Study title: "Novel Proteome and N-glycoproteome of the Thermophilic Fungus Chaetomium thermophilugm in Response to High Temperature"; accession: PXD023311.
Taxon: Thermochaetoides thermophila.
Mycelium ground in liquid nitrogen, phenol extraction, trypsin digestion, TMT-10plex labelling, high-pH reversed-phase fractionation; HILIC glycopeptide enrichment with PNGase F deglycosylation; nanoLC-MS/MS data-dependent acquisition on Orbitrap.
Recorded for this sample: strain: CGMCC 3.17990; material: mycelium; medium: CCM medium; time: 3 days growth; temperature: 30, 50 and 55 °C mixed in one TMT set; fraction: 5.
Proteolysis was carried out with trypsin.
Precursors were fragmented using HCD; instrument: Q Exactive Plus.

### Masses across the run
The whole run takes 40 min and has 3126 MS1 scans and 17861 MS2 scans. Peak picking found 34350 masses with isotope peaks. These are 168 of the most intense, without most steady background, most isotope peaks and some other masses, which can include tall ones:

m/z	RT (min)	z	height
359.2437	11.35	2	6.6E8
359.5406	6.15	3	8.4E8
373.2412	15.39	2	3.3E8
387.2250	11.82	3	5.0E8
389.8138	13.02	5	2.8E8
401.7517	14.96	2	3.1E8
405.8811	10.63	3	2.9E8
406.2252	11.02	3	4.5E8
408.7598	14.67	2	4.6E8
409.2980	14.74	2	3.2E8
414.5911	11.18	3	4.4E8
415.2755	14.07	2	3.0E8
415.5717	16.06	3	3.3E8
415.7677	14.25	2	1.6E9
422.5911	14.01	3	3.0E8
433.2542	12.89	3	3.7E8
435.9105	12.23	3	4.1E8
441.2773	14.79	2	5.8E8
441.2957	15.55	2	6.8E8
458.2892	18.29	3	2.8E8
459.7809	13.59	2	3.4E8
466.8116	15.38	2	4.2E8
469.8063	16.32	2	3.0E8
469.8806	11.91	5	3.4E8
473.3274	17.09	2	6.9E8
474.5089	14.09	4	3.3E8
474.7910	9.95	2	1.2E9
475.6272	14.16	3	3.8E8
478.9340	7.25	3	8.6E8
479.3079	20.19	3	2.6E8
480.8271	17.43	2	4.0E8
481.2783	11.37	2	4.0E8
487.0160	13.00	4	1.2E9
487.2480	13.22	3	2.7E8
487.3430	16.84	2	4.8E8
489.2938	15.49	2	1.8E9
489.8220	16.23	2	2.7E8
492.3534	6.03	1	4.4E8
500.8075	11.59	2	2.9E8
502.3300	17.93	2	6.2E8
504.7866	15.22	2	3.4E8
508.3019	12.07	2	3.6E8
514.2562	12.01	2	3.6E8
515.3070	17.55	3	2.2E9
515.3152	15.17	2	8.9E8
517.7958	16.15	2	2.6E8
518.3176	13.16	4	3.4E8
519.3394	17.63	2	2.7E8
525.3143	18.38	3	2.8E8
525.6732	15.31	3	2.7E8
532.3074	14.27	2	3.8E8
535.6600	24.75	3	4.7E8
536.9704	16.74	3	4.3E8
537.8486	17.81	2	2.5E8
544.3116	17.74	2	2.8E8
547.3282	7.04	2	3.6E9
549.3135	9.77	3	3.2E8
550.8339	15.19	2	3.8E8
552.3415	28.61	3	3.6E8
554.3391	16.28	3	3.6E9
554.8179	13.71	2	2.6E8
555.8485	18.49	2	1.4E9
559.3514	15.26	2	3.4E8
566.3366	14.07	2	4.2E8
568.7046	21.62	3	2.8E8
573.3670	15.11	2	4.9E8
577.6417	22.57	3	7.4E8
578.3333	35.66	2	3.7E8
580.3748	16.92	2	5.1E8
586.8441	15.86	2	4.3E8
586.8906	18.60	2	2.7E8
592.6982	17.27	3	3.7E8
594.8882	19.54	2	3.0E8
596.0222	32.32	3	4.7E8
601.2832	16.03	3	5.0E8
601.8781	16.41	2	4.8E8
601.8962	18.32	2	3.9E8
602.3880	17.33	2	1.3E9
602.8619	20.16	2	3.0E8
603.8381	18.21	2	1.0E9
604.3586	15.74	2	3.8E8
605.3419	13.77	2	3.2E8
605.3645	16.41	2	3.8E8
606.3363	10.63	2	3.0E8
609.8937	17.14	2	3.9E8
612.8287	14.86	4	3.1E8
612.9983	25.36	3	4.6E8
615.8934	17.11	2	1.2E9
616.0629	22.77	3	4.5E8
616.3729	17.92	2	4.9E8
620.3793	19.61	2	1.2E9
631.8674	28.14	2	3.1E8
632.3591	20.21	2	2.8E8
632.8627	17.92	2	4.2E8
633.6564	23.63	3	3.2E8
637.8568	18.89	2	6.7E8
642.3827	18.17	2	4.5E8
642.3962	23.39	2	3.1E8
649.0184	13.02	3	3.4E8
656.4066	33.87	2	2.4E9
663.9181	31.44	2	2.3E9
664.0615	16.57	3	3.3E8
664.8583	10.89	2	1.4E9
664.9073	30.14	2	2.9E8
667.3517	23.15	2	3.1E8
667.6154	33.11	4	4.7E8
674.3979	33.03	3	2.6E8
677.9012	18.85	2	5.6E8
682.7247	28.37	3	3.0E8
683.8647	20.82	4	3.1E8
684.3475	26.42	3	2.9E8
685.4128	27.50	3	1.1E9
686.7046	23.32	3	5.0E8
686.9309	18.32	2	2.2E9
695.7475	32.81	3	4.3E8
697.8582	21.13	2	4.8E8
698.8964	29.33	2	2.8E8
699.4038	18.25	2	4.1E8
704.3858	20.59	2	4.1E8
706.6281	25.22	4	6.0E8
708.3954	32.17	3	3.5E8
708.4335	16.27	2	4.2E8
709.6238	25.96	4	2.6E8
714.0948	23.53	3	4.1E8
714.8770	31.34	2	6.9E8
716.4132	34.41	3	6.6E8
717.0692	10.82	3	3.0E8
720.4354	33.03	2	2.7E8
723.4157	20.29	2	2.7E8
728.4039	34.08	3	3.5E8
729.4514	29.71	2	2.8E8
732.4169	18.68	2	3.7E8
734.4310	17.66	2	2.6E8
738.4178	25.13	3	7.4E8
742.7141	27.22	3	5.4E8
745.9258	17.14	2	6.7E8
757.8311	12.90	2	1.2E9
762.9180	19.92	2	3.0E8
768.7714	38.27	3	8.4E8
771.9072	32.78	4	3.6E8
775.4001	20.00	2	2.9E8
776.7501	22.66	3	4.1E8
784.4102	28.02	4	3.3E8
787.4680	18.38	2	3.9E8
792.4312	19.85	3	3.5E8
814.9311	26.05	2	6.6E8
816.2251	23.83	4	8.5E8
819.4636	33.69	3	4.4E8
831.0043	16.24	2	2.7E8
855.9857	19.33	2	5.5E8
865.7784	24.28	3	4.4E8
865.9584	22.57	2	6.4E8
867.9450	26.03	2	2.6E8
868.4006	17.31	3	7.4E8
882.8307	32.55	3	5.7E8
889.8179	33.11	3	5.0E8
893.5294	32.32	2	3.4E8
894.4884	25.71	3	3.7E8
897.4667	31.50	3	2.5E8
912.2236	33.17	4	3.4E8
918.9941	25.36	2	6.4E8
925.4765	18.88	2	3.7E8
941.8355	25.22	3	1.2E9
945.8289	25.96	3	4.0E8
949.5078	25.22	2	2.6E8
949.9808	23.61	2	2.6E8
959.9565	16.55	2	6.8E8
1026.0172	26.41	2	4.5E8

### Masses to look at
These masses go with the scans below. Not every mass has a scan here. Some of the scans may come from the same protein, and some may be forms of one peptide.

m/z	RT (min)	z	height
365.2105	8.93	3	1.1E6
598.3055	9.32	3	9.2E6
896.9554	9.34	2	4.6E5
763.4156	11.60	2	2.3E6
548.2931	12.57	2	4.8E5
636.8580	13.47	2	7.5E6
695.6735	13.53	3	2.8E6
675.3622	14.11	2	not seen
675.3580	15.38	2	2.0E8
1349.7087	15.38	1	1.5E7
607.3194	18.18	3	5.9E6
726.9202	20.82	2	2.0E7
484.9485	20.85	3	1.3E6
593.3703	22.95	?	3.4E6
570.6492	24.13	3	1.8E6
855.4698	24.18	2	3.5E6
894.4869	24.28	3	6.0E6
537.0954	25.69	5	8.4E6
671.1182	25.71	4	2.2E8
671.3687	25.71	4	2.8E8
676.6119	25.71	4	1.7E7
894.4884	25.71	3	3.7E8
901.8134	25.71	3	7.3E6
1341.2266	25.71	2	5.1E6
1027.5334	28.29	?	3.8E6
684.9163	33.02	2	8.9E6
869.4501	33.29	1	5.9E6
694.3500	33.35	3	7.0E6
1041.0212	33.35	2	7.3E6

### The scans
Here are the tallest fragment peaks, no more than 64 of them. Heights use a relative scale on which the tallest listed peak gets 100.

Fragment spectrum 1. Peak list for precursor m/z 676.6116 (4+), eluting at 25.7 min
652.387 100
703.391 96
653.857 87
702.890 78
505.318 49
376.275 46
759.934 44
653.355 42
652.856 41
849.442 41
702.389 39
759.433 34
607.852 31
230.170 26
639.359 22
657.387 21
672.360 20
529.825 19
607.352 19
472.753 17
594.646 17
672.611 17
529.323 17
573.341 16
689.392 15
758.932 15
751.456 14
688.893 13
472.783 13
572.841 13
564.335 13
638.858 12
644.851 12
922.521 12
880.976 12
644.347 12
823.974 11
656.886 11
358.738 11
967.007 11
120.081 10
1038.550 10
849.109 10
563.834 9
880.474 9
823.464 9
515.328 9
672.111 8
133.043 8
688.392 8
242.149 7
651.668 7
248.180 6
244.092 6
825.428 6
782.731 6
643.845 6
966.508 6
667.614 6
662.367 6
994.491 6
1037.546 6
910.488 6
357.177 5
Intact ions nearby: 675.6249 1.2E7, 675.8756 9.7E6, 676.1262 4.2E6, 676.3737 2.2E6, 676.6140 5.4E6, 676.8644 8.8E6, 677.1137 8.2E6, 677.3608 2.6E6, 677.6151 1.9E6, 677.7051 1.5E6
Match: [TMT6plex]-K[TMT6plex]EGGGGISC[Carbamidomethyl]VLQDGNVFEK[TMT6plex] plus a sodium ion in place of a proton (+21.982 Da), site not determined
ID confidence: very likely, 90%
Could also be: none in contention
Annotation: {"376.275": "y1", "505.318": "y2", "652.387": "y3", "751.456": "y4", "922.521": "y6", "994.491": "y17(2+)", "358.738": "b2(2+)", "472.783": "b6(2+)", "529.323": "b7(2+)", "572.841": "b8(2+)", "652.856": "b9(2+)", "702.389": "b10(2+)", "758.932": "b11(2+)", "563.834": "b8-H2O(2+)", "643.845": "b9-H2O(2+)", "644.347": "b9-NH3(2+)", "672.111": "p-H2O(4+)", "672.360": "p-NH3(4+)", "244.092": "int. EGG", "120.081": "Imm-F", "133.043": "Imm-C(cam)", "230.170": "cleaved tag", "529.825": "b7(2+) iso1", "573.341": "b8(2+) iso1", "644.851": "b9-NH3(2+) iso1", "653.355": "b9(2+) iso1", "672.611": "p-NH3(4+) iso1"}

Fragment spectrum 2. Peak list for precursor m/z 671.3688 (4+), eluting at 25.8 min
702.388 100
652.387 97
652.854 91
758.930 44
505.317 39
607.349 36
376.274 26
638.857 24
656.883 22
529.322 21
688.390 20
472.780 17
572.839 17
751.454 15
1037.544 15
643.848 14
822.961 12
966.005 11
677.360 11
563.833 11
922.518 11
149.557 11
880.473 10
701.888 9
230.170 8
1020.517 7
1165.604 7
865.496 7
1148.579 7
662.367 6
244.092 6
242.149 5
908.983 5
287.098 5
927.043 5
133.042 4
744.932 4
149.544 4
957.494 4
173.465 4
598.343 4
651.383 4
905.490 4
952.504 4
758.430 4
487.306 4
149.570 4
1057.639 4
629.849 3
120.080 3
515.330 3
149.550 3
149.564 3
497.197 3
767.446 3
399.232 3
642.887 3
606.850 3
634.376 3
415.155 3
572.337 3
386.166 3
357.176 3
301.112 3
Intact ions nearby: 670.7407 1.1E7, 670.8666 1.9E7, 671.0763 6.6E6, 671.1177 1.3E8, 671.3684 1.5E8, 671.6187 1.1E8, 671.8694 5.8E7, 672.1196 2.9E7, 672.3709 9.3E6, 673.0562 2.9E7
Match: [TMT6plex]-K[TMT6plex]EGGGGISC[Carbamidomethyl]VLQDGNVFEK[TMT6plex] with an M+1 precursor
ID confidence: near certain, 99%
Could also be: none in contention
Annotation: {"376.274": "y1", "505.317": "y2", "652.387": "y3", "751.454": "y4", "865.496": "y5", "922.518": "y6", "1037.544": "y7", "1165.604": "y8", "472.780": "b6(2+)", "1057.639": "b7", "529.322": "b7(2+)", "572.839": "b8(2+)", "652.854": "b9(2+)", "702.388": "b10(2+)", "758.930": "b11(2+)", "822.961": "b12(2+)", "880.473": "b13(2+)", "908.983": "b14(2+)", "966.005": "b15(2+)", "487.306": "y2-H2O", "634.376": "y3-H2O", "905.490": "y6-NH3", "1020.517": "y7-NH3", "1148.579": "y8-NH3", "563.833": "b8-H2O(2+)", "643.848": "b9-H2O(2+)", "957.494": "b15-NH3(2+)", "242.149": "int. LQ", "244.092": "int. QD", "287.098": "int. DGN", "301.112": "int. QDG", "357.176": "int. LQD", "386.166": "int. DGNV", "415.155": "int. QDGN", "120.080": "Imm-F", "133.042": "Imm-C(cam)", "230.170": "cleaved tag"}

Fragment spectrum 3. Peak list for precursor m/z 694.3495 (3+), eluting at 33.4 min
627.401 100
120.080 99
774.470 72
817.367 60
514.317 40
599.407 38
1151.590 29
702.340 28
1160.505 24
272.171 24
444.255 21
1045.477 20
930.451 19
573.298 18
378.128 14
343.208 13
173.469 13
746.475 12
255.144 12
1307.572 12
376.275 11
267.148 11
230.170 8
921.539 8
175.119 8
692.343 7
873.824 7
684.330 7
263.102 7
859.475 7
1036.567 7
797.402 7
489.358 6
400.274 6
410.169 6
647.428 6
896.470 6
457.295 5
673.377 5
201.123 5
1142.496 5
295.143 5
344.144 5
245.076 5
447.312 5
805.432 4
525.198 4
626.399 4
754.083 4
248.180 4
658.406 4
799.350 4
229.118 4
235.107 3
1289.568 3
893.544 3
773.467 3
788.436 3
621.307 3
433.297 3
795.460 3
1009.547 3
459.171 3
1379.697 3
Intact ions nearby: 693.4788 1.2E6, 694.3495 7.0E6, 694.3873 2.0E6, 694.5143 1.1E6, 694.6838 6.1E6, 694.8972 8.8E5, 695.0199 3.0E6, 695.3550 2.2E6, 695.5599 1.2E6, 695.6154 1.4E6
Match: [TMT6plex]-GIGGIFFDDLDEQ[Deamidated]TAPR
ID confidence: near certain, 99%
Could also be: none in contention
Annotation: {"175.119": "y1", "272.171": "y2", "343.208": "y3", "444.255": "y4", "573.298": "y5", "702.340": "y6", "817.367": "y7", "930.451": "y8", "1045.477": "y9", "1160.505": "y10", "1307.572": "y11", "400.274": "b2", "457.295": "b3", "514.317": "b4", "627.401": "b5", "774.470": "b6", "921.539": "b7", "1036.567": "b8", "1151.590": "b9", "1379.697": "b11", "255.144": "y2-NH3", "684.330": "y6-H2O", "799.350": "y7-H2O", "1142.496": "y10-H2O", "1289.568": "y11-H2O", "599.407": "a5", "746.475": "a6", "893.544": "a7", "201.123": "int. DL-CO", "229.118": "int. DL", "235.107": "int. FD-CO", "245.076": "int. DE", "263.102": "int. FD", "267.148": "int. FF-CO", "295.143": "int. FF", "344.144": "int. DDL", "378.128": "int. FDD", "410.169": "int. FFD", "459.171": "int. DDLD", "525.198": "int. FFDD", "120.080": "Imm-F", "230.170": "cleaved tag"}

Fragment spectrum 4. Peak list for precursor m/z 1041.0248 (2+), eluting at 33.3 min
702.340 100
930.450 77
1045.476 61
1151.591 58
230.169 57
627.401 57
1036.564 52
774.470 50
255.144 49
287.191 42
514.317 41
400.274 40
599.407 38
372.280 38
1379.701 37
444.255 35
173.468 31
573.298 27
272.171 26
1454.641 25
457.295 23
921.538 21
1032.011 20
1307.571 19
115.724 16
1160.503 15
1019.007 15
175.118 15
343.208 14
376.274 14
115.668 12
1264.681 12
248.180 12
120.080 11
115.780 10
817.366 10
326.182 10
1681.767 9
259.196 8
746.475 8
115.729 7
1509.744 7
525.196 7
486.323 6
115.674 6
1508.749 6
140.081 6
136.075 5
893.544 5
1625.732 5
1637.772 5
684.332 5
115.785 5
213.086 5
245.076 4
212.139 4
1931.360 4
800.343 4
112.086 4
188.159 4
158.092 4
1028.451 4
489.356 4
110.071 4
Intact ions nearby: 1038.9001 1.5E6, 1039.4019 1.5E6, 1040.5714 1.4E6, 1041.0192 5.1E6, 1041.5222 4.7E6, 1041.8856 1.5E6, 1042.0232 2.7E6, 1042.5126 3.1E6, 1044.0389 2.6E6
Same neutral mass as scan 3, in a different charge state and at about the same time. Recurring here: that scan's y4, y5, y6, y7, y8, y9, y10 and y11.
Match: [TMT6plex]-GIGGIFFDDLDEQ[Deamidated]TAPR
ID confidence: near certain, 99%
Could also be: none in contention
Annotation: {"175.118": "y1", "272.171": "y2", "343.208": "y3", "444.255": "y4", "573.298": "y5", "702.340": "y6", "817.366": "y7", "930.450": "y8", "1045.476": "y9", "1160.503": "y10", "1307.571": "y11", "1454.641": "y12", "1681.767": "y15", "287.191": "b1", "400.274": "b2", "457.295": "b3", "514.317": "b4", "627.401": "b5", "774.470": "b6", "921.538": "b7", "1036.564": "b8", "1151.591": "b9", "1264.681": "b10", "1379.701": "b11", "1508.749": "b12", "1637.772": "b13", "158.092": "y1-NH3", "255.144": "y2-NH3", "326.182": "y3-NH3", "684.332": "y6-H2O", "800.343": "y7-NH3", "1028.451": "y9-NH3", "259.196": "a1", "372.280": "a2", "486.323": "a4", "599.407": "a5", "746.475": "a6", "893.544": "a7", "1032.011": "p-H2O(2+)", "245.076": "int. DE", "525.196": "int. FFDD", "112.086": "Imm-R-NH3", "120.080": "Imm-F", "230.169": "cleaved tag", "1509.744": "b12 iso1"}

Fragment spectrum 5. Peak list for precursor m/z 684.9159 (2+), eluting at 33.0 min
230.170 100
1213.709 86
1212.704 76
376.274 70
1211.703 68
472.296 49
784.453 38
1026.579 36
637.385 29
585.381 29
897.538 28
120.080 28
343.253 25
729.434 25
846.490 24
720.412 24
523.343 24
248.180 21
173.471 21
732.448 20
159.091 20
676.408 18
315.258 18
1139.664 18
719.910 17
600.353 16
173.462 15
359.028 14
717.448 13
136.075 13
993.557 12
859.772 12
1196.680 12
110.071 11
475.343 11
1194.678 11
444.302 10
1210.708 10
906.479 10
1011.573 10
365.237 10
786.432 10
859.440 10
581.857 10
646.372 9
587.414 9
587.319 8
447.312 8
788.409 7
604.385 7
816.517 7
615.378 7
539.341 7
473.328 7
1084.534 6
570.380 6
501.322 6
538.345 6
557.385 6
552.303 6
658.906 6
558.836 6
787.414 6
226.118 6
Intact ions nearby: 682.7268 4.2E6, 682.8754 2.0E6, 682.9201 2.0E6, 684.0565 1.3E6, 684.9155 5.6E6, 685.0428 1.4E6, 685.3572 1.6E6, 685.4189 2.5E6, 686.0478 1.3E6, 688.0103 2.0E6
Match: [TMT6plex]-LELFNFK[TMT6plex]
ID confidence: near certain, 99%
Could also be: none in contention
Annotation: {"376.274": "y1", "523.343": "y2", "637.385": "y3", "784.453": "y4", "897.538": "y5", "1026.579": "y6", "343.253": "b1", "472.296": "b2", "585.381": "b3", "732.448": "b4", "846.490": "b5", "993.557": "b6", "315.258": "a1", "444.302": "a2", "557.385": "a3", "676.408": "p-NH3(2+)", "120.080": "Imm-F", "230.170": "cleaved tag"}

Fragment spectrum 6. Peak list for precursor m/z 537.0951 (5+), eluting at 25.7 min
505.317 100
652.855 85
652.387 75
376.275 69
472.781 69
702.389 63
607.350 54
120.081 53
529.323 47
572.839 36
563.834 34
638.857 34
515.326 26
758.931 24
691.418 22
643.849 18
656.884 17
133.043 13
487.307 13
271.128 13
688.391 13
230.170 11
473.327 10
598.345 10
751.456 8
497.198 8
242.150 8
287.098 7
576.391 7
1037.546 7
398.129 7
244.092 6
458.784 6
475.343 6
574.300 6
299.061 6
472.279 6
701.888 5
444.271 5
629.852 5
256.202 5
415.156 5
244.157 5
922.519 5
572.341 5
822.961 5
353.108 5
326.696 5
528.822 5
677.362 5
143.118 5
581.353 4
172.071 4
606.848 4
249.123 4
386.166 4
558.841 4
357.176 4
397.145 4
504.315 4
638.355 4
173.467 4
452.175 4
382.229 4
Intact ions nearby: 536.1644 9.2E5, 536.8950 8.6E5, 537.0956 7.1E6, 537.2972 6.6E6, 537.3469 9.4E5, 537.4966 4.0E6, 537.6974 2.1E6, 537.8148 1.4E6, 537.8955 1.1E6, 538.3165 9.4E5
Relative to scan 1, the neutral mass is about 21.98 Da lighter. The peaks in common include that scan's b9(2+), b10(2+), b11(2+), y1, y2, y3, y4 and y6.
Match: [TMT6plex]-K[TMT6plex]EGGGGISC[Carbamidomethyl]VLQDGNVFEK[TMT6plex]
ID confidence: near certain, 99%
Could also be: none in contention
Annotation: {"376.275": "y1", "505.317": "y2", "652.387": "y3", "326.696": "y3(2+)", "751.456": "y4", "922.519": "y6", "1037.546": "y7", "444.271": "b5(2+)", "472.781": "b6(2+)", "529.323": "b7(2+)", "572.839": "b8(2+)", "652.855": "b9(2+)", "702.389": "b10(2+)", "758.931": "b11(2+)", "822.961": "b12(2+)", "487.307": "y2-H2O", "244.157": "y2-H2O(2+)", "574.300": "y8-H2O(2+)", "563.834": "b8-H2O(2+)", "643.849": "b9-H2O(2+)", "172.071": "int. GN", "242.150": "int. LQ", "244.092": "int. QD", "287.098": "int. DGN", "357.176": "int. LQD", "386.166": "int. DGNV", "415.156": "int. QDGN", "120.081": "Imm-F", "133.043": "Imm-C(cam)", "230.170": "cleaved tag"}

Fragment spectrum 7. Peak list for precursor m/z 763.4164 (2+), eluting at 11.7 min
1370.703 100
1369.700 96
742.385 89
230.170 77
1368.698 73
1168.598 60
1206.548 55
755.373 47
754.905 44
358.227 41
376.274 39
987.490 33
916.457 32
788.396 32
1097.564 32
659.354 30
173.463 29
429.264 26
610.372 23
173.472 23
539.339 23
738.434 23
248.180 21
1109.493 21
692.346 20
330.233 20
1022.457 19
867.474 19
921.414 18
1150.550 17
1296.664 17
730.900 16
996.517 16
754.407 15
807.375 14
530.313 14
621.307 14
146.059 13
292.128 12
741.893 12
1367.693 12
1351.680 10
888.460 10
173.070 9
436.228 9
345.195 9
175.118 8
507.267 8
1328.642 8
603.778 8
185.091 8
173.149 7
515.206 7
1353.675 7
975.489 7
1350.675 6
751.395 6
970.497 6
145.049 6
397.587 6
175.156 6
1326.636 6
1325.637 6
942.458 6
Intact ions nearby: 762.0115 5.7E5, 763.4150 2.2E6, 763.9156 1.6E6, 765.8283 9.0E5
Match: [TMT6plex]-QATEEQAYK[TMT6plex]
ID confidence: near certain, 99%
Could also be: none in contention
Annotation: {"376.274": "y1", "539.339": "y2", "610.372": "y3", "738.434": "y4", "867.474": "y5", "996.517": "y6", "1097.564": "y7", "1168.598": "y8", "358.227": "b1", "429.264": "b2", "530.313": "b3", "659.354": "b4", "788.396": "b5", "916.457": "b6", "987.490": "b7", "1150.550": "b8", "330.233": "a1", "888.460": "a6", "754.407": "p-H2O(2+)", "754.905": "p-NH3(2+)", "230.170": "cleaved tag"}

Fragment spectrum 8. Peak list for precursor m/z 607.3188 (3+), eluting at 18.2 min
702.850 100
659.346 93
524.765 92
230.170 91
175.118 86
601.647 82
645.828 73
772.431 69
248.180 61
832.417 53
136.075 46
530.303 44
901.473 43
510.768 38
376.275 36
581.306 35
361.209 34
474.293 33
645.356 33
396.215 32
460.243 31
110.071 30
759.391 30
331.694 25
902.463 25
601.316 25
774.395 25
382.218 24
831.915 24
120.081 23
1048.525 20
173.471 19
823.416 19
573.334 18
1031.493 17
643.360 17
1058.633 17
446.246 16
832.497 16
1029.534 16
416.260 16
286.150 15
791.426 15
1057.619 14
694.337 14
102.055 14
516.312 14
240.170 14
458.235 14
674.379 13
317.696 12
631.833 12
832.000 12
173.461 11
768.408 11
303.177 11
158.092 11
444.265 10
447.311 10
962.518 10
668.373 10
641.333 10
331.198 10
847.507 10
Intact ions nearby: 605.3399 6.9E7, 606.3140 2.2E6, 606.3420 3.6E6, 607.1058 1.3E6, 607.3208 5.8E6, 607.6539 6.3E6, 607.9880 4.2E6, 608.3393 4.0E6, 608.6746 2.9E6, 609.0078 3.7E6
Match: [TMT6plex]-RFEEQEIENLQR
ID confidence: near certain, 99%
Could also be: none in contention
Annotation: {"175.118": "y1", "303.177": "y2", "416.260": "y3", "530.303": "y4", "659.346": "y5", "772.431": "y6", "901.473": "y7", "1029.534": "y8", "331.694": "b3(2+)", "791.426": "b4", "396.215": "b4(2+)", "460.243": "b5(2+)", "1048.525": "b6", "524.765": "b6(2+)", "581.306": "b7(2+)", "645.828": "b8(2+)", "702.850": "b9(2+)", "759.391": "b10(2+)", "823.416": "b11(2+)", "158.092": "y1-NH3", "286.150": "y2-NH3", "641.333": "y5-H2O", "516.312": "b2-NH3", "645.356": "b3-NH3", "774.395": "b4-NH3", "902.463": "b5-NH3", "1031.493": "b6-NH3", "694.337": "b9-NH3(2+)", "601.316": "p-H2O(3+)", "601.647": "p-NH3(3+)", "102.055": "Imm-E", "120.081": "Imm-F", "230.170": "cleaved tag"}

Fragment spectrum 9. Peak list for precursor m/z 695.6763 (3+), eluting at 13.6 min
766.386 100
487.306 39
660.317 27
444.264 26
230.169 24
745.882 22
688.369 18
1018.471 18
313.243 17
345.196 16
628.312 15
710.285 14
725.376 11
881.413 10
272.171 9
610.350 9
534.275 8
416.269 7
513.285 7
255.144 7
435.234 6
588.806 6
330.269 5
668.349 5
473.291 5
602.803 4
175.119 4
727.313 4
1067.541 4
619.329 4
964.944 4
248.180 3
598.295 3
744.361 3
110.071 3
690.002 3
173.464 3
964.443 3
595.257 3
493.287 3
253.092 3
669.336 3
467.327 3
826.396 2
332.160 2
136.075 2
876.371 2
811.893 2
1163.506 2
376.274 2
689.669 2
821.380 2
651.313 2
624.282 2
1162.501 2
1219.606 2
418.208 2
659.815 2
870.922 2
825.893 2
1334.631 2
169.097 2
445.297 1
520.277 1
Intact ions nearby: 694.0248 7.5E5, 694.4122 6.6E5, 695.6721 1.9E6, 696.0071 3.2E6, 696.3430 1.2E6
Match: [TMT6plex]-DVC[Trioxidation]DK[TMT6plex]HDPAYYPR
ID confidence: very likely, 90%
Could also be: none in contention
Annotation: {"175.119": "y1", "272.171": "y2", "435.234": "y3", "598.295": "y4", "669.336": "y5", "766.386": "y6", "881.413": "y7", "1018.471": "y8", "688.369": "y9(2+)", "745.882": "y10(2+)", "821.380": "y11(2+)", "345.196": "b1", "444.264": "b2", "595.257": "b3", "710.285": "b4", "1067.541": "b5", "534.275": "b5(2+)", "602.803": "b6(2+)", "660.317": "b7(2+)", "744.361": "b9(2+)", "825.893": "b10(2+)", "255.144": "y2-NH3", "418.208": "y3-NH3", "651.313": "b7-H2O(2+)", "416.269": "a2", "689.669": "p-H2O(3+)", "690.002": "p-NH3(3+)", "169.097": "int. PA", "253.092": "int. HD", "332.160": "int. PAY", "445.297": "int. DK[TMT6plex]-CO", "473.291": "int. DK[TMT6plex]", "610.350": "int. DK[TMT6plex]H", "624.282": "int. C[Trioxidation]DK[TMT6plex]", "725.376": "int. DK[TMT6plex]HD", "110.071": "Imm-H", "136.075": "Imm-Y", "230.169": "cleaved tag", "826.396": "b10(2+) iso1"}

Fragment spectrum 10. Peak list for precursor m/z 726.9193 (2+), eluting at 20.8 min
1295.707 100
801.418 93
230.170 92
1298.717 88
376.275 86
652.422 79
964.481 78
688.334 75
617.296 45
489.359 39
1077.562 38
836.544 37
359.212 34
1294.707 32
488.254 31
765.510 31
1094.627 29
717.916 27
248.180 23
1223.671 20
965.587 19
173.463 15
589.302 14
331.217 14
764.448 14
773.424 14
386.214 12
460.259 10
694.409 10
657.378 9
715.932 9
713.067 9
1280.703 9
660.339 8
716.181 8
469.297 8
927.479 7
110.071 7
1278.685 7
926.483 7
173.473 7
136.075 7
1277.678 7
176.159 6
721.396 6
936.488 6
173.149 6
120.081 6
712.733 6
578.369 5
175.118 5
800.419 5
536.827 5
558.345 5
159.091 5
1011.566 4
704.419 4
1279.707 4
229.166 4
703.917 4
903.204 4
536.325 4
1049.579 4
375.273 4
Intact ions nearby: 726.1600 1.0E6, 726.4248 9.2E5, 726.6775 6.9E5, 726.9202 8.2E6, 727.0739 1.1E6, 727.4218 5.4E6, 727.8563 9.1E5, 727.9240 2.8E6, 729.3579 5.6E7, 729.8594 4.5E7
Match: [TMT6plex]-EEEAIYIK[TMT6plex]
ID confidence: near certain, 99%
Could also be: none in contention
Annotation: {"376.275": "y1", "489.359": "y2", "652.422": "y3", "765.510": "y4", "836.544": "y5", "965.587": "y6", "1094.627": "y7", "359.212": "b1", "488.254": "b2", "617.296": "b3", "688.334": "b4", "801.418": "b5", "964.481": "b6", "1077.562": "b7", "331.217": "a1", "460.259": "a2", "589.302": "a3", "660.339": "a4", "773.424": "a5", "936.488": "a6", "717.916": "p-H2O(2+)", "136.075": "Imm-Y", "230.170": "cleaved tag"}

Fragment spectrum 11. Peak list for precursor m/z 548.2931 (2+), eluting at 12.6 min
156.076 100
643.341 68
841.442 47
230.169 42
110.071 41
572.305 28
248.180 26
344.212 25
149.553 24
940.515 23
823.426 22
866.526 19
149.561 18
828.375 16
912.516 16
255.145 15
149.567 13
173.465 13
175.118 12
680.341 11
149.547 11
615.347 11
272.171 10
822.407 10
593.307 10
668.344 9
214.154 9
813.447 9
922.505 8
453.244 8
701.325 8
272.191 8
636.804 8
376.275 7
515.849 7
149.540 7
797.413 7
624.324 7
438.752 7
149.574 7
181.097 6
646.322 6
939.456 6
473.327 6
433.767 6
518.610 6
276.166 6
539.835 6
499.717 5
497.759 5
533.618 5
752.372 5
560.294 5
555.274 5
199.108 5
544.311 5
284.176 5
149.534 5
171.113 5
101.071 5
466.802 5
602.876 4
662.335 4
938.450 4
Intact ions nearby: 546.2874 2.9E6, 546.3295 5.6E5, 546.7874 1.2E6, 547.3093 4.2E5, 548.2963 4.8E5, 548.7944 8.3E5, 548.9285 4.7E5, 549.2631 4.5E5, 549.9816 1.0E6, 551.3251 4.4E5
Match: [TMT6plex]-NPMAPTVH
ID confidence: very likely, 95%
Could also be: none in contention
Annotation: {"156.076": "y1", "255.145": "y2", "453.244": "y4", "752.372": "y7", "344.212": "b1", "572.305": "b3", "643.341": "b4", "841.442": "b6", "940.515": "b7", "555.274": "b3-NH3", "823.426": "b6-H2O", "922.505": "b7-H2O", "544.311": "a3", "615.347": "a4", "813.447": "a6", "912.516": "a7", "171.113": "int. PT-CO", "181.097": "int. PT-H2O", "199.108": "int. PT", "110.071": "Imm-H", "230.169": "cleaved tag"}

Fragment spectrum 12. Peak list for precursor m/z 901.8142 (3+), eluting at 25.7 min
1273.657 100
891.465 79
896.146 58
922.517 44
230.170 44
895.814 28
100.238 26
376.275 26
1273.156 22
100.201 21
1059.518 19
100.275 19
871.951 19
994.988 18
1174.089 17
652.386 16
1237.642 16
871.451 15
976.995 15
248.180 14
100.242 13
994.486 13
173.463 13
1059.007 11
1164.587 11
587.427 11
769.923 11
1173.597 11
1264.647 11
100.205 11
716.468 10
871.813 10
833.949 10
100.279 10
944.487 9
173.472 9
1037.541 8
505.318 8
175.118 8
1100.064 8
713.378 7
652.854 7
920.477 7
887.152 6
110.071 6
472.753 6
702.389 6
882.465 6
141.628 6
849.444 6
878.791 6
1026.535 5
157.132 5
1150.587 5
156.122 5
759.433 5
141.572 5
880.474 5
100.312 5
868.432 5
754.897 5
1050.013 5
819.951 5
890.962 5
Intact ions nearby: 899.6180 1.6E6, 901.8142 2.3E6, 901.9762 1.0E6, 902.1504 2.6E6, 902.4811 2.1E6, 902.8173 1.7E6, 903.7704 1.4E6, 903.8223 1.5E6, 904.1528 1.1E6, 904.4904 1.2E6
Same neutral mass and time as scan 1, whose b9(2+), b10(2+), y2, y3, y6 and y17(2+) are here too. So it is probably the same peptide, although on its own this scan gives no match.
Match: no peptide assigned

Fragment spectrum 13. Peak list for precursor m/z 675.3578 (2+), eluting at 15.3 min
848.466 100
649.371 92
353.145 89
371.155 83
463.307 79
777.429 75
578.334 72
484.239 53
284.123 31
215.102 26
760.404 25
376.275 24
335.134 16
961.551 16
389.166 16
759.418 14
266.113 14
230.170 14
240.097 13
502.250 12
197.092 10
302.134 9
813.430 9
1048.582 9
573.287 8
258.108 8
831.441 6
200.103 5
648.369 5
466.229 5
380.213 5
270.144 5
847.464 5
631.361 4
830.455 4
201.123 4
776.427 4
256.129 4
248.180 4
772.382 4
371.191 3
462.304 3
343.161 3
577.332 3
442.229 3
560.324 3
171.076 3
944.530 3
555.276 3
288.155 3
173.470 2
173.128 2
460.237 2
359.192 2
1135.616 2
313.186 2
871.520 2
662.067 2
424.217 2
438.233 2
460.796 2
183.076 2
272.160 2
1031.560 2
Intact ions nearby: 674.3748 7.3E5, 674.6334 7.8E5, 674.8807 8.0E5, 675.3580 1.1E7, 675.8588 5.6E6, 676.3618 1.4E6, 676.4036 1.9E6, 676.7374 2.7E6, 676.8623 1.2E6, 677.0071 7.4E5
Match: [Acetyl]-ATSSLAQADSK[TMT6plex]
ID confidence: near certain, 99%
Could also be: none in contention
Annotation: {"376.275": "y1", "463.307": "y2", "578.334": "y3", "649.371": "y4", "777.429": "y5", "848.466": "y6", "961.551": "y7", "1048.582": "y8", "1135.616": "y9", "215.102": "b2", "302.134": "b3", "389.166": "b4", "502.250": "b5", "573.287": "b6", "772.382": "b8", "560.324": "y3-H2O", "631.361": "y4-H2O", "759.418": "y5-H2O", "760.404": "y5-NH3", "380.213": "y5-H2O(2+)", "830.455": "y6-H2O", "831.441": "y6-NH3", "944.530": "y7-NH3", "1031.560": "y8-NH3", "197.092": "b2-H2O", "284.123": "b3-H2O", "371.155": "b4-H2O", "484.239": "b5-H2O", "555.276": "b6-H2O", "173.128": "int. SL-CO", "200.103": "int. AQ", "201.123": "int. SL", "270.144": "int. SSL-H2O", "272.160": "int. SLA", "288.155": "int. SSL", "313.186": "int. LAQ", "359.192": "int. SSLA", "230.170": "cleaved tag"}

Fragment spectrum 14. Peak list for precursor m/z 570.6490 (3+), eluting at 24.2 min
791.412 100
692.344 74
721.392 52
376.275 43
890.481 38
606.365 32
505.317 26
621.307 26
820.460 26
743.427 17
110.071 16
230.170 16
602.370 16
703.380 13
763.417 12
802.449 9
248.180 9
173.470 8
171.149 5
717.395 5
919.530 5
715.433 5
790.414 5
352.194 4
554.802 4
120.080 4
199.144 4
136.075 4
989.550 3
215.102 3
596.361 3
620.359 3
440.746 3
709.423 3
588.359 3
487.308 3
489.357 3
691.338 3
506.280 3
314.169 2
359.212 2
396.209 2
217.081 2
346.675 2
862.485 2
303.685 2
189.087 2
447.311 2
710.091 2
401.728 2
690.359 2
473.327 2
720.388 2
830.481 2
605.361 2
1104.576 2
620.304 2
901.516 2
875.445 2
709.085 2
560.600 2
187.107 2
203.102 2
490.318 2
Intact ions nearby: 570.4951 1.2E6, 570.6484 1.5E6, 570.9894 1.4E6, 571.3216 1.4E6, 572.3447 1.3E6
Match: [TMT6plex]-EFDAVVVDTEK[TMT6plex]
ID confidence: near certain, 99%
Could also be: none in contention
Annotation: {"376.275": "y1", "505.317": "y2", "606.365": "y3", "303.685": "y3(2+)", "721.392": "y4", "820.460": "y5", "919.530": "y6", "359.212": "b1", "506.280": "b2", "621.307": "b3", "692.344": "b4", "791.412": "b5", "890.481": "b6", "989.550": "b7", "1104.576": "b8", "487.308": "y2-H2O", "588.359": "y3-H2O", "703.380": "y4-H2O", "352.194": "y4-H2O(2+)", "802.449": "y5-H2O", "401.728": "y5-H2O(2+)", "901.516": "y6-H2O", "763.417": "a5", "862.485": "a6", "171.149": "int. VV-CO", "187.107": "int. VD-CO", "189.087": "int. DT-CO", "199.144": "int. VV", "215.102": "int. VD", "217.081": "int. DT", "314.169": "int. VVD", "120.080": "Imm-F", "230.170": "cleaved tag"}

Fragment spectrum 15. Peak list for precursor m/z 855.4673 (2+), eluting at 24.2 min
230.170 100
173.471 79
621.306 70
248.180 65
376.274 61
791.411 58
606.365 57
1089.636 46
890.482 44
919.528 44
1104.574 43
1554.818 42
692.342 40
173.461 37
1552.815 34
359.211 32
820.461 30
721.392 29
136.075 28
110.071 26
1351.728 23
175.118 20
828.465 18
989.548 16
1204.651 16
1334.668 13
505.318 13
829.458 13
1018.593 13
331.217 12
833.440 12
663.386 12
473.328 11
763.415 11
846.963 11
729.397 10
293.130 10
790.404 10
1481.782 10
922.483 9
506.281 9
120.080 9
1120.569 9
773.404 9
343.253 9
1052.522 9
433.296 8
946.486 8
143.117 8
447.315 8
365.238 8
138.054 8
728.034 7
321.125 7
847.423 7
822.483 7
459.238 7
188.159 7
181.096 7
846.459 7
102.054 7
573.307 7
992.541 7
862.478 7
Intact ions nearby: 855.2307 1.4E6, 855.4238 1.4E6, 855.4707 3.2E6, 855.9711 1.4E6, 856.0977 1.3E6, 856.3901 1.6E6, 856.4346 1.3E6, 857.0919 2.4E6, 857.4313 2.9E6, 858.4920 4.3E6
The same neutral mass as scan 14, in a different charge state and at about the same time. The peaks in common include that scan's b7, b8, y1, y2, y3, y4, y5 and y6.
Match: [TMT6plex]-EFDAVVVDTEK[TMT6plex]
ID confidence: near certain, 99%
Could also be: none in contention
Annotation: {"376.274": "y1", "505.318": "y2", "606.365": "y3", "721.392": "y4", "820.461": "y5", "919.528": "y6", "1018.593": "y7", "1089.636": "y8", "1204.651": "y9", "1351.728": "y10", "359.211": "b1", "506.281": "b2", "621.306": "b3", "692.342": "b4", "791.411": "b5", "890.482": "b6", "989.548": "b7", "1104.574": "b8", "1334.668": "b10", "773.404": "b5-H2O", "331.217": "a1", "763.415": "a5", "846.459": "p-H2O(2+)", "846.963": "p-NH3(2+)", "102.054": "Imm-E", "120.080": "Imm-F", "230.170": "cleaved tag"}

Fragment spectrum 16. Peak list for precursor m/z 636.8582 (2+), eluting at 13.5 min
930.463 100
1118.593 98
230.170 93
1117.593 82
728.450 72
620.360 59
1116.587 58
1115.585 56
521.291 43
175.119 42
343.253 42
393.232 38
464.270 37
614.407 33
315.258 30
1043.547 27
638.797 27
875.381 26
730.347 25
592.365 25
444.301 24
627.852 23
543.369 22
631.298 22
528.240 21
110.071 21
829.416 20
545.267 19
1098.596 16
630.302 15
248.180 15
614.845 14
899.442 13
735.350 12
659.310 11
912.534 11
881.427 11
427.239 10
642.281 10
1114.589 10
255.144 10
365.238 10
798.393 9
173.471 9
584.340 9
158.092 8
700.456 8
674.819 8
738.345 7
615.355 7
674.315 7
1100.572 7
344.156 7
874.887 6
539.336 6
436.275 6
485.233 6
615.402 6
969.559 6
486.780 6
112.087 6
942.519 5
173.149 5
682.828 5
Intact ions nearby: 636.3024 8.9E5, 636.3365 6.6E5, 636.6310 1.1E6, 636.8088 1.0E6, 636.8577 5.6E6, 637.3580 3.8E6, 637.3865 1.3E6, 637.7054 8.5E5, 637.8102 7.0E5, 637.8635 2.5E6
Match: [TMT6plex]-ITVANPSGER
ID confidence: near certain, 99%
Could also be: none in contention
Annotation: {"175.119": "y1", "545.267": "y5", "659.310": "y6", "730.347": "y7", "829.416": "y8", "930.463": "y9", "343.253": "b1", "444.301": "b2", "543.369": "b3", "614.407": "b4", "728.450": "b5", "912.534": "b7", "969.559": "b8", "1098.596": "b9", "158.092": "y1-NH3", "344.156": "y3-NH3", "528.240": "y5-NH3", "642.281": "y6-NH3", "315.258": "a1", "700.456": "a5", "627.852": "p-H2O(2+)", "112.087": "Imm-R-NH3", "230.170": "cleaved tag"}

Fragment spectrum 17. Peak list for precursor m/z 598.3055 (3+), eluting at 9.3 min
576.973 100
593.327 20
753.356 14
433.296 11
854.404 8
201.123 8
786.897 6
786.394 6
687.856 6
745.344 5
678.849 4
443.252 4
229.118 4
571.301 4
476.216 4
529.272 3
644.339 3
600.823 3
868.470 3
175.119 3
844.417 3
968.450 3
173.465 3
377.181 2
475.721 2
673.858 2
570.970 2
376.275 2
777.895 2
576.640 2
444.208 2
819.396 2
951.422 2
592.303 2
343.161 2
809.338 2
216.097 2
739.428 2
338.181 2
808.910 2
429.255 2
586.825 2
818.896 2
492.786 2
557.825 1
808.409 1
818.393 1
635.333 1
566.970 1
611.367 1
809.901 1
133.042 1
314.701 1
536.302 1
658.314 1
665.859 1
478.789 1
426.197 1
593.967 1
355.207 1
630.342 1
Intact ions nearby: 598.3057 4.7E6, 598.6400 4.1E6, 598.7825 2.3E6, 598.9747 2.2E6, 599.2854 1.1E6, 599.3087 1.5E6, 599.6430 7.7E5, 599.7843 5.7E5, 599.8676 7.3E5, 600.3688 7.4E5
Match: [TMT6plex]-LREQEVSESSPM[Oxidation]R
ID confidence: very likely, 90%
Could also be: none in contention
Annotation: {"175.119": "y1", "809.338": "y7", "314.701": "b3(2+)", "443.252": "b5(2+)", "492.786": "b6(2+)", "536.302": "b7(2+)", "600.823": "b8(2+)", "644.339": "b9(2+)", "687.856": "b10(2+)", "809.901": "b12(2+)", "355.207": "y3-CH4SO", "529.272": "y5-CH4SO", "658.314": "y6-CH4SO", "745.344": "y7-CH4SO", "844.417": "y8-CH4SO", "611.367": "b3-NH3", "739.428": "b4-NH3", "868.470": "b5-NH3", "635.333": "b9-H2O(2+)", "678.849": "b10-H2O(2+)", "576.973": "p-CH4SO(3+)", "592.303": "p-H2O(3+)"}

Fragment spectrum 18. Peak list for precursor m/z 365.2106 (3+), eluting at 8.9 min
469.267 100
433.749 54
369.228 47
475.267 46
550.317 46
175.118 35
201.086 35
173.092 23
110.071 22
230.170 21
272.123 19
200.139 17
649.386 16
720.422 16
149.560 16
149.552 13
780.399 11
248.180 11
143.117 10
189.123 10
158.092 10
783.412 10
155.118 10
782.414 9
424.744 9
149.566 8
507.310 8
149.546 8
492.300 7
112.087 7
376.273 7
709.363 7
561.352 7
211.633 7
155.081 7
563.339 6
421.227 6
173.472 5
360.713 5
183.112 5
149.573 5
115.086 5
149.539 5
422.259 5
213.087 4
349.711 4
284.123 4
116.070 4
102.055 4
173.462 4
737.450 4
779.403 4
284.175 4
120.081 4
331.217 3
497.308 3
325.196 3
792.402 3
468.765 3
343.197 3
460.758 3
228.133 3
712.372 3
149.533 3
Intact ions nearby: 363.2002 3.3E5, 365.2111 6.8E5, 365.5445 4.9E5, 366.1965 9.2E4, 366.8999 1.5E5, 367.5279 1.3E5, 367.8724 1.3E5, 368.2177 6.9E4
Match: no peptide assigned

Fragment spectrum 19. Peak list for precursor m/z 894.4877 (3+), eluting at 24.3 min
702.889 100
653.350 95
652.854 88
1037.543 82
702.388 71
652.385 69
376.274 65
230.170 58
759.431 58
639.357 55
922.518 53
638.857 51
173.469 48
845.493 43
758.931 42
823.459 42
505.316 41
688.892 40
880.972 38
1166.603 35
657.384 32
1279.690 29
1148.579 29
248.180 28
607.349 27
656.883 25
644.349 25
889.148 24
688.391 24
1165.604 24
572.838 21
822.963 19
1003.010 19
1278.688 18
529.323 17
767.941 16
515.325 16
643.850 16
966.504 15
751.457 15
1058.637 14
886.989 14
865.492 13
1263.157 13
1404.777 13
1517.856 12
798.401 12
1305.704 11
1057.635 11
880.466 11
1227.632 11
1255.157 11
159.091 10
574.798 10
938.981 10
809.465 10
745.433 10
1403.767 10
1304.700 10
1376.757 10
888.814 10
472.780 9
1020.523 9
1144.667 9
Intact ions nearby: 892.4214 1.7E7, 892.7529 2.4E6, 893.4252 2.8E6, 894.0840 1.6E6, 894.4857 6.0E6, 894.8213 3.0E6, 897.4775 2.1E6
The same neutral mass as scan 6, at another charge. The peaks in common include that scan's b11(2+), b12(2+), y1, y2, y3, y4, y6 and y7.
Match: [TMT6plex]-K[TMT6plex]EGGGGISC[Carbamidomethyl]VLQDGNVFEK[TMT6plex]
ID confidence: near certain, 99%
Could also be: none in contention
Annotation: {"376.274": "y1", "505.316": "y2", "652.385": "y3", "751.457": "y4", "865.492": "y5", "922.518": "y6", "1037.543": "y7", "1165.604": "y8", "1278.688": "y9", "472.780": "b6(2+)", "1057.635": "b7", "529.323": "b7(2+)", "1144.667": "b8", "572.838": "b8(2+)", "1304.700": "b9", "652.854": "b9(2+)", "1403.767": "b10", "702.388": "b10(2+)", "758.931": "b11(2+)", "822.963": "b12(2+)", "880.466": "b13(2+)", "1020.523": "y7-NH3", "1148.579": "y8-NH3", "643.850": "b9-H2O(2+)", "888.814": "p-NH3(3+)", "230.170": "cleaved tag", "644.349": "b9-H2O(2+) iso1", "653.350": "b9(2+) iso1", "702.889": "b10(2+) iso1", "759.431": "b11(2+) iso1", "889.148": "p-NH3(3+) iso1", "1058.637": "b7 iso1", "1305.704": "b9 iso1", "1404.777": "b10 iso1"}

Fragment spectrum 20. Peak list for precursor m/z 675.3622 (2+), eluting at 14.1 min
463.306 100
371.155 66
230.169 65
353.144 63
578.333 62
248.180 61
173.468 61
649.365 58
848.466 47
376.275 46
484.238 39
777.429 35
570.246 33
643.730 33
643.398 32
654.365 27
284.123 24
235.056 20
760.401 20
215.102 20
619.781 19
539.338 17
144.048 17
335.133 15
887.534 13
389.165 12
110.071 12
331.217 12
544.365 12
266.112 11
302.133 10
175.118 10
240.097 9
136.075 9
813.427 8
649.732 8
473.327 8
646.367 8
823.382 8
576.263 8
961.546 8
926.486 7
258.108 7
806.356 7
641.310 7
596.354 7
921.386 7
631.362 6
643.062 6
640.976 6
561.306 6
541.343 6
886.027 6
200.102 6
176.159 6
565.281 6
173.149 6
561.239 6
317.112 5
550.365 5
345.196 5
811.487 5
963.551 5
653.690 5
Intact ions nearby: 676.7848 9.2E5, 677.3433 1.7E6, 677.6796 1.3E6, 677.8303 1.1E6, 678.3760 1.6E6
Same precursor as scan 13. Shared peaks include that scan's b4, y1, y2, y3, y4, y5, y6 and y7.
Match: [Acetyl]-ATSSLAQADSK[TMT6plex]
ID confidence: very likely, 90%
Could also be: none in contention
Annotation: {"376.275": "y1", "463.306": "y2", "578.333": "y3", "649.365": "y4", "777.429": "y5", "848.466": "y6", "961.546": "y7", "215.102": "b2", "302.133": "b3", "389.165": "b4", "561.306": "y3-NH3", "631.362": "y4-H2O", "760.401": "y5-NH3", "284.123": "b3-H2O", "371.155": "b4-H2O", "484.238": "b5-H2O", "200.102": "int. AQ", "230.169": "cleaved tag"}

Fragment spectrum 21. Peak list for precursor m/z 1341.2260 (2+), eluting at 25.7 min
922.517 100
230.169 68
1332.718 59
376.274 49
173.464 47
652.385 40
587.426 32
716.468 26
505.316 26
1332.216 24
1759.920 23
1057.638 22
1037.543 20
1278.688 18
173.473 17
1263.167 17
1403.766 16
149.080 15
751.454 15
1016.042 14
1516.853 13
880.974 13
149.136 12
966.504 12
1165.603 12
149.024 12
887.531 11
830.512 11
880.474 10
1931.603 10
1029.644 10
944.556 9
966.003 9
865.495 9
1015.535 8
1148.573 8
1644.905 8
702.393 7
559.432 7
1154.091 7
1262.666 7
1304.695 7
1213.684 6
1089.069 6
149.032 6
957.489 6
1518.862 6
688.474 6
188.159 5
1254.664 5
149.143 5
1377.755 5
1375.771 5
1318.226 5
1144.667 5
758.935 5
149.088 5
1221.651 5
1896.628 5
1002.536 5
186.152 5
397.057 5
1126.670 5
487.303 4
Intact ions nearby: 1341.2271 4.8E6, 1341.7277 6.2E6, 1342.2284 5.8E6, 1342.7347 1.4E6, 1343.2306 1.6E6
The same neutral mass as scan 6, in a different charge state and at about the same time. Shared peaks include that scan's b10(2+), b11(2+), y1, y2, y3, y4, y6 and y7.
Match: [TMT6plex]-K[TMT6plex]EGGGGISC[Carbamidomethyl]VLQDGNVFEK[TMT6plex]
ID confidence: near certain, 99%
Could also be: none in contention
Annotation: {"376.274": "y1", "505.316": "y2", "652.385": "y3", "751.454": "y4", "865.495": "y5", "922.517": "y6", "1037.543": "y7", "1165.603": "y8", "1278.688": "y9", "1377.755": "y10", "587.426": "b1", "716.468": "b2", "830.512": "b4", "887.531": "b5", "944.556": "b6", "1057.638": "b7", "1144.667": "b8", "1304.695": "b9", "1403.766": "b10", "702.393": "b10(2+)", "1516.853": "b11", "758.935": "b11(2+)", "1644.905": "b12", "880.474": "b13(2+)", "966.003": "b15(2+)", "1015.535": "b16(2+)", "1089.069": "b17(2+)", "487.303": "y2-H2O", "1148.573": "y8-NH3", "957.489": "b15-NH3(2+)", "559.432": "a1", "688.474": "a2", "1029.644": "a7", "1375.771": "a10", "1332.216": "p-H2O(2+)", "1332.718": "p-NH3(2+)", "230.169": "cleaved tag", "880.974": "b13(2+) iso1", "966.504": "b15(2+) iso1", "1016.042": "b16(2+) iso1"}

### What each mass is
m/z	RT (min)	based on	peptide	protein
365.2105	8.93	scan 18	no label	-
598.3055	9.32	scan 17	[TMT6plex]-LREQEVSESSPM[Oxidation]R	coproporphyrinogen oxidase (G0RY10)
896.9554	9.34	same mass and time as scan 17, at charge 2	[TMT6plex]-LREQEVSESSPM[Oxidation]R	coproporphyrinogen oxidase (G0RY10)
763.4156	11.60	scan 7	[TMT6plex]-QATEEQAYK[TMT6plex]	Structural maintenance of chromosomes protein (G0SGH3)
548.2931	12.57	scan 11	[TMT6plex]-NPMAPTVH	coproporphyrinogen oxidase (G0RY10)
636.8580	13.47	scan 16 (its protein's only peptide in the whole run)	[TMT6plex]-ITVANPSGER	Putative universal stress protein (G0SAI2) (rests on one peptide)
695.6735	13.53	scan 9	[TMT6plex]-DVC[Trioxidation]DK[TMT6plex]HDPAYYPR	coproporphyrinogen oxidase (G0RY10)
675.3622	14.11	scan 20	[Acetyl]-ATSSLAQADSK[TMT6plex]	coproporphyrinogen oxidase (G0RY10)
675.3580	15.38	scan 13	[Acetyl]-ATSSLAQADSK[TMT6plex]	coproporphyrinogen oxidase (G0RY10)
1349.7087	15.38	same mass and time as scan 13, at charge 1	[Acetyl]-ATSSLAQADSK[TMT6plex]	coproporphyrinogen oxidase (G0RY10)
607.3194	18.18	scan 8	[TMT6plex]-RFEEQEIENLQR	Structural maintenance of chromosomes protein (G0SGH3)
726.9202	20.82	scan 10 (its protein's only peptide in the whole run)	[TMT6plex]-EEEAIYIK[TMT6plex]	Arp2/3 complex 34 kDa subunit (G0RZM0) (rests on one peptide)
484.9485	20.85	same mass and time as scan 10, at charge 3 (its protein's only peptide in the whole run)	[TMT6plex]-EEEAIYIK[TMT6plex]	Arp2/3 complex 34 kDa subunit (G0RZM0) (rests on one peptide)
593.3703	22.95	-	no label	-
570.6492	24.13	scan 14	[TMT6plex]-EFDAVVVDTEK[TMT6plex]	Structural maintenance of chromosomes protein (G0SGH3)
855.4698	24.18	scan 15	[TMT6plex]-EFDAVVVDTEK[TMT6plex]	Structural maintenance of chromosomes protein (G0SGH3)
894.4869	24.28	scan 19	[TMT6plex]-K[TMT6plex]EGGGGISC[Carbamidomethyl]VLQDGNVFEK[TMT6plex]	coproporphyrinogen oxidase (G0RY10)
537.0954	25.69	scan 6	[TMT6plex]-K[TMT6plex]EGGGGISC[Carbamidomethyl]VLQDGNVFEK[TMT6plex]	coproporphyrinogen oxidase (G0RY10)
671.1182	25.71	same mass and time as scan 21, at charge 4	[TMT6plex]-K[TMT6plex]EGGGGISC[Carbamidomethyl]VLQDGNVFEK[TMT6plex]	coproporphyrinogen oxidase (G0RY10)
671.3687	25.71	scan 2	[TMT6plex]-K[TMT6plex]EGGGGISC[Carbamidomethyl]VLQDGNVFEK[TMT6plex] with an M+1 precursor	coproporphyrinogen oxidase (G0RY10)
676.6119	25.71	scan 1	[TMT6plex]-K[TMT6plex]EGGGGISC[Carbamidomethyl]VLQDGNVFEK[TMT6plex] and a sodium ion in place of a proton (+21.982 Da), position not fixed by the fragments	coproporphyrinogen oxidase (G0RY10)
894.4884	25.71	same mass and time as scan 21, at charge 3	[TMT6plex]-K[TMT6plex]EGGGGISC[Carbamidomethyl]VLQDGNVFEK[TMT6plex]	coproporphyrinogen oxidase (G0RY10)
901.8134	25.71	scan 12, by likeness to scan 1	[TMT6plex]-K[TMT6plex]EGGGGISC[Carbamidomethyl]VLQDGNVFEK[TMT6plex] and a sodium ion in place of a proton (+21.982 Da), position not fixed by the fragments	coproporphyrinogen oxidase (G0RY10)
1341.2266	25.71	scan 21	[TMT6plex]-K[TMT6plex]EGGGGISC[Carbamidomethyl]VLQDGNVFEK[TMT6plex]	coproporphyrinogen oxidase (G0RY10)
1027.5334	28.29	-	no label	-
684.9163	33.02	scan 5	[TMT6plex]-LELFNFK[TMT6plex]	Structural maintenance of chromosomes protein (G0SGH3)
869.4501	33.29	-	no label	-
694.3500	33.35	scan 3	[TMT6plex]-GIGGIFFDDLDEQ[Deamidated]TAPR	coproporphyrinogen oxidase (G0RY10)
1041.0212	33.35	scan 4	[TMT6plex]-GIGGIFFDDLDEQ[Deamidated]TAPR	coproporphyrinogen oxidase (G0RY10)

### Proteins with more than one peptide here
- Scans 1, 2, 3, 4, 6, 9, 11, 13, 17, 19, 20 and 21: 6 peptides of coproporphyrinogen oxidase (CTHT_0005000, G0RY10, Chaetomium thermophilum). These scans cover residues 2-25, 59-77, 129-136, 184-196 and 215-231 of its 337 residues.
- Scans 5, 7, 8, 14 and 15: 4 peptides of Structural maintenance of chromosomes protein (CTHT_0066330, G0SGH3, Chaetomium thermophilum). These scans cover residues 7-13, 217-225, 578-588 and 702-713 of its 1264 residues.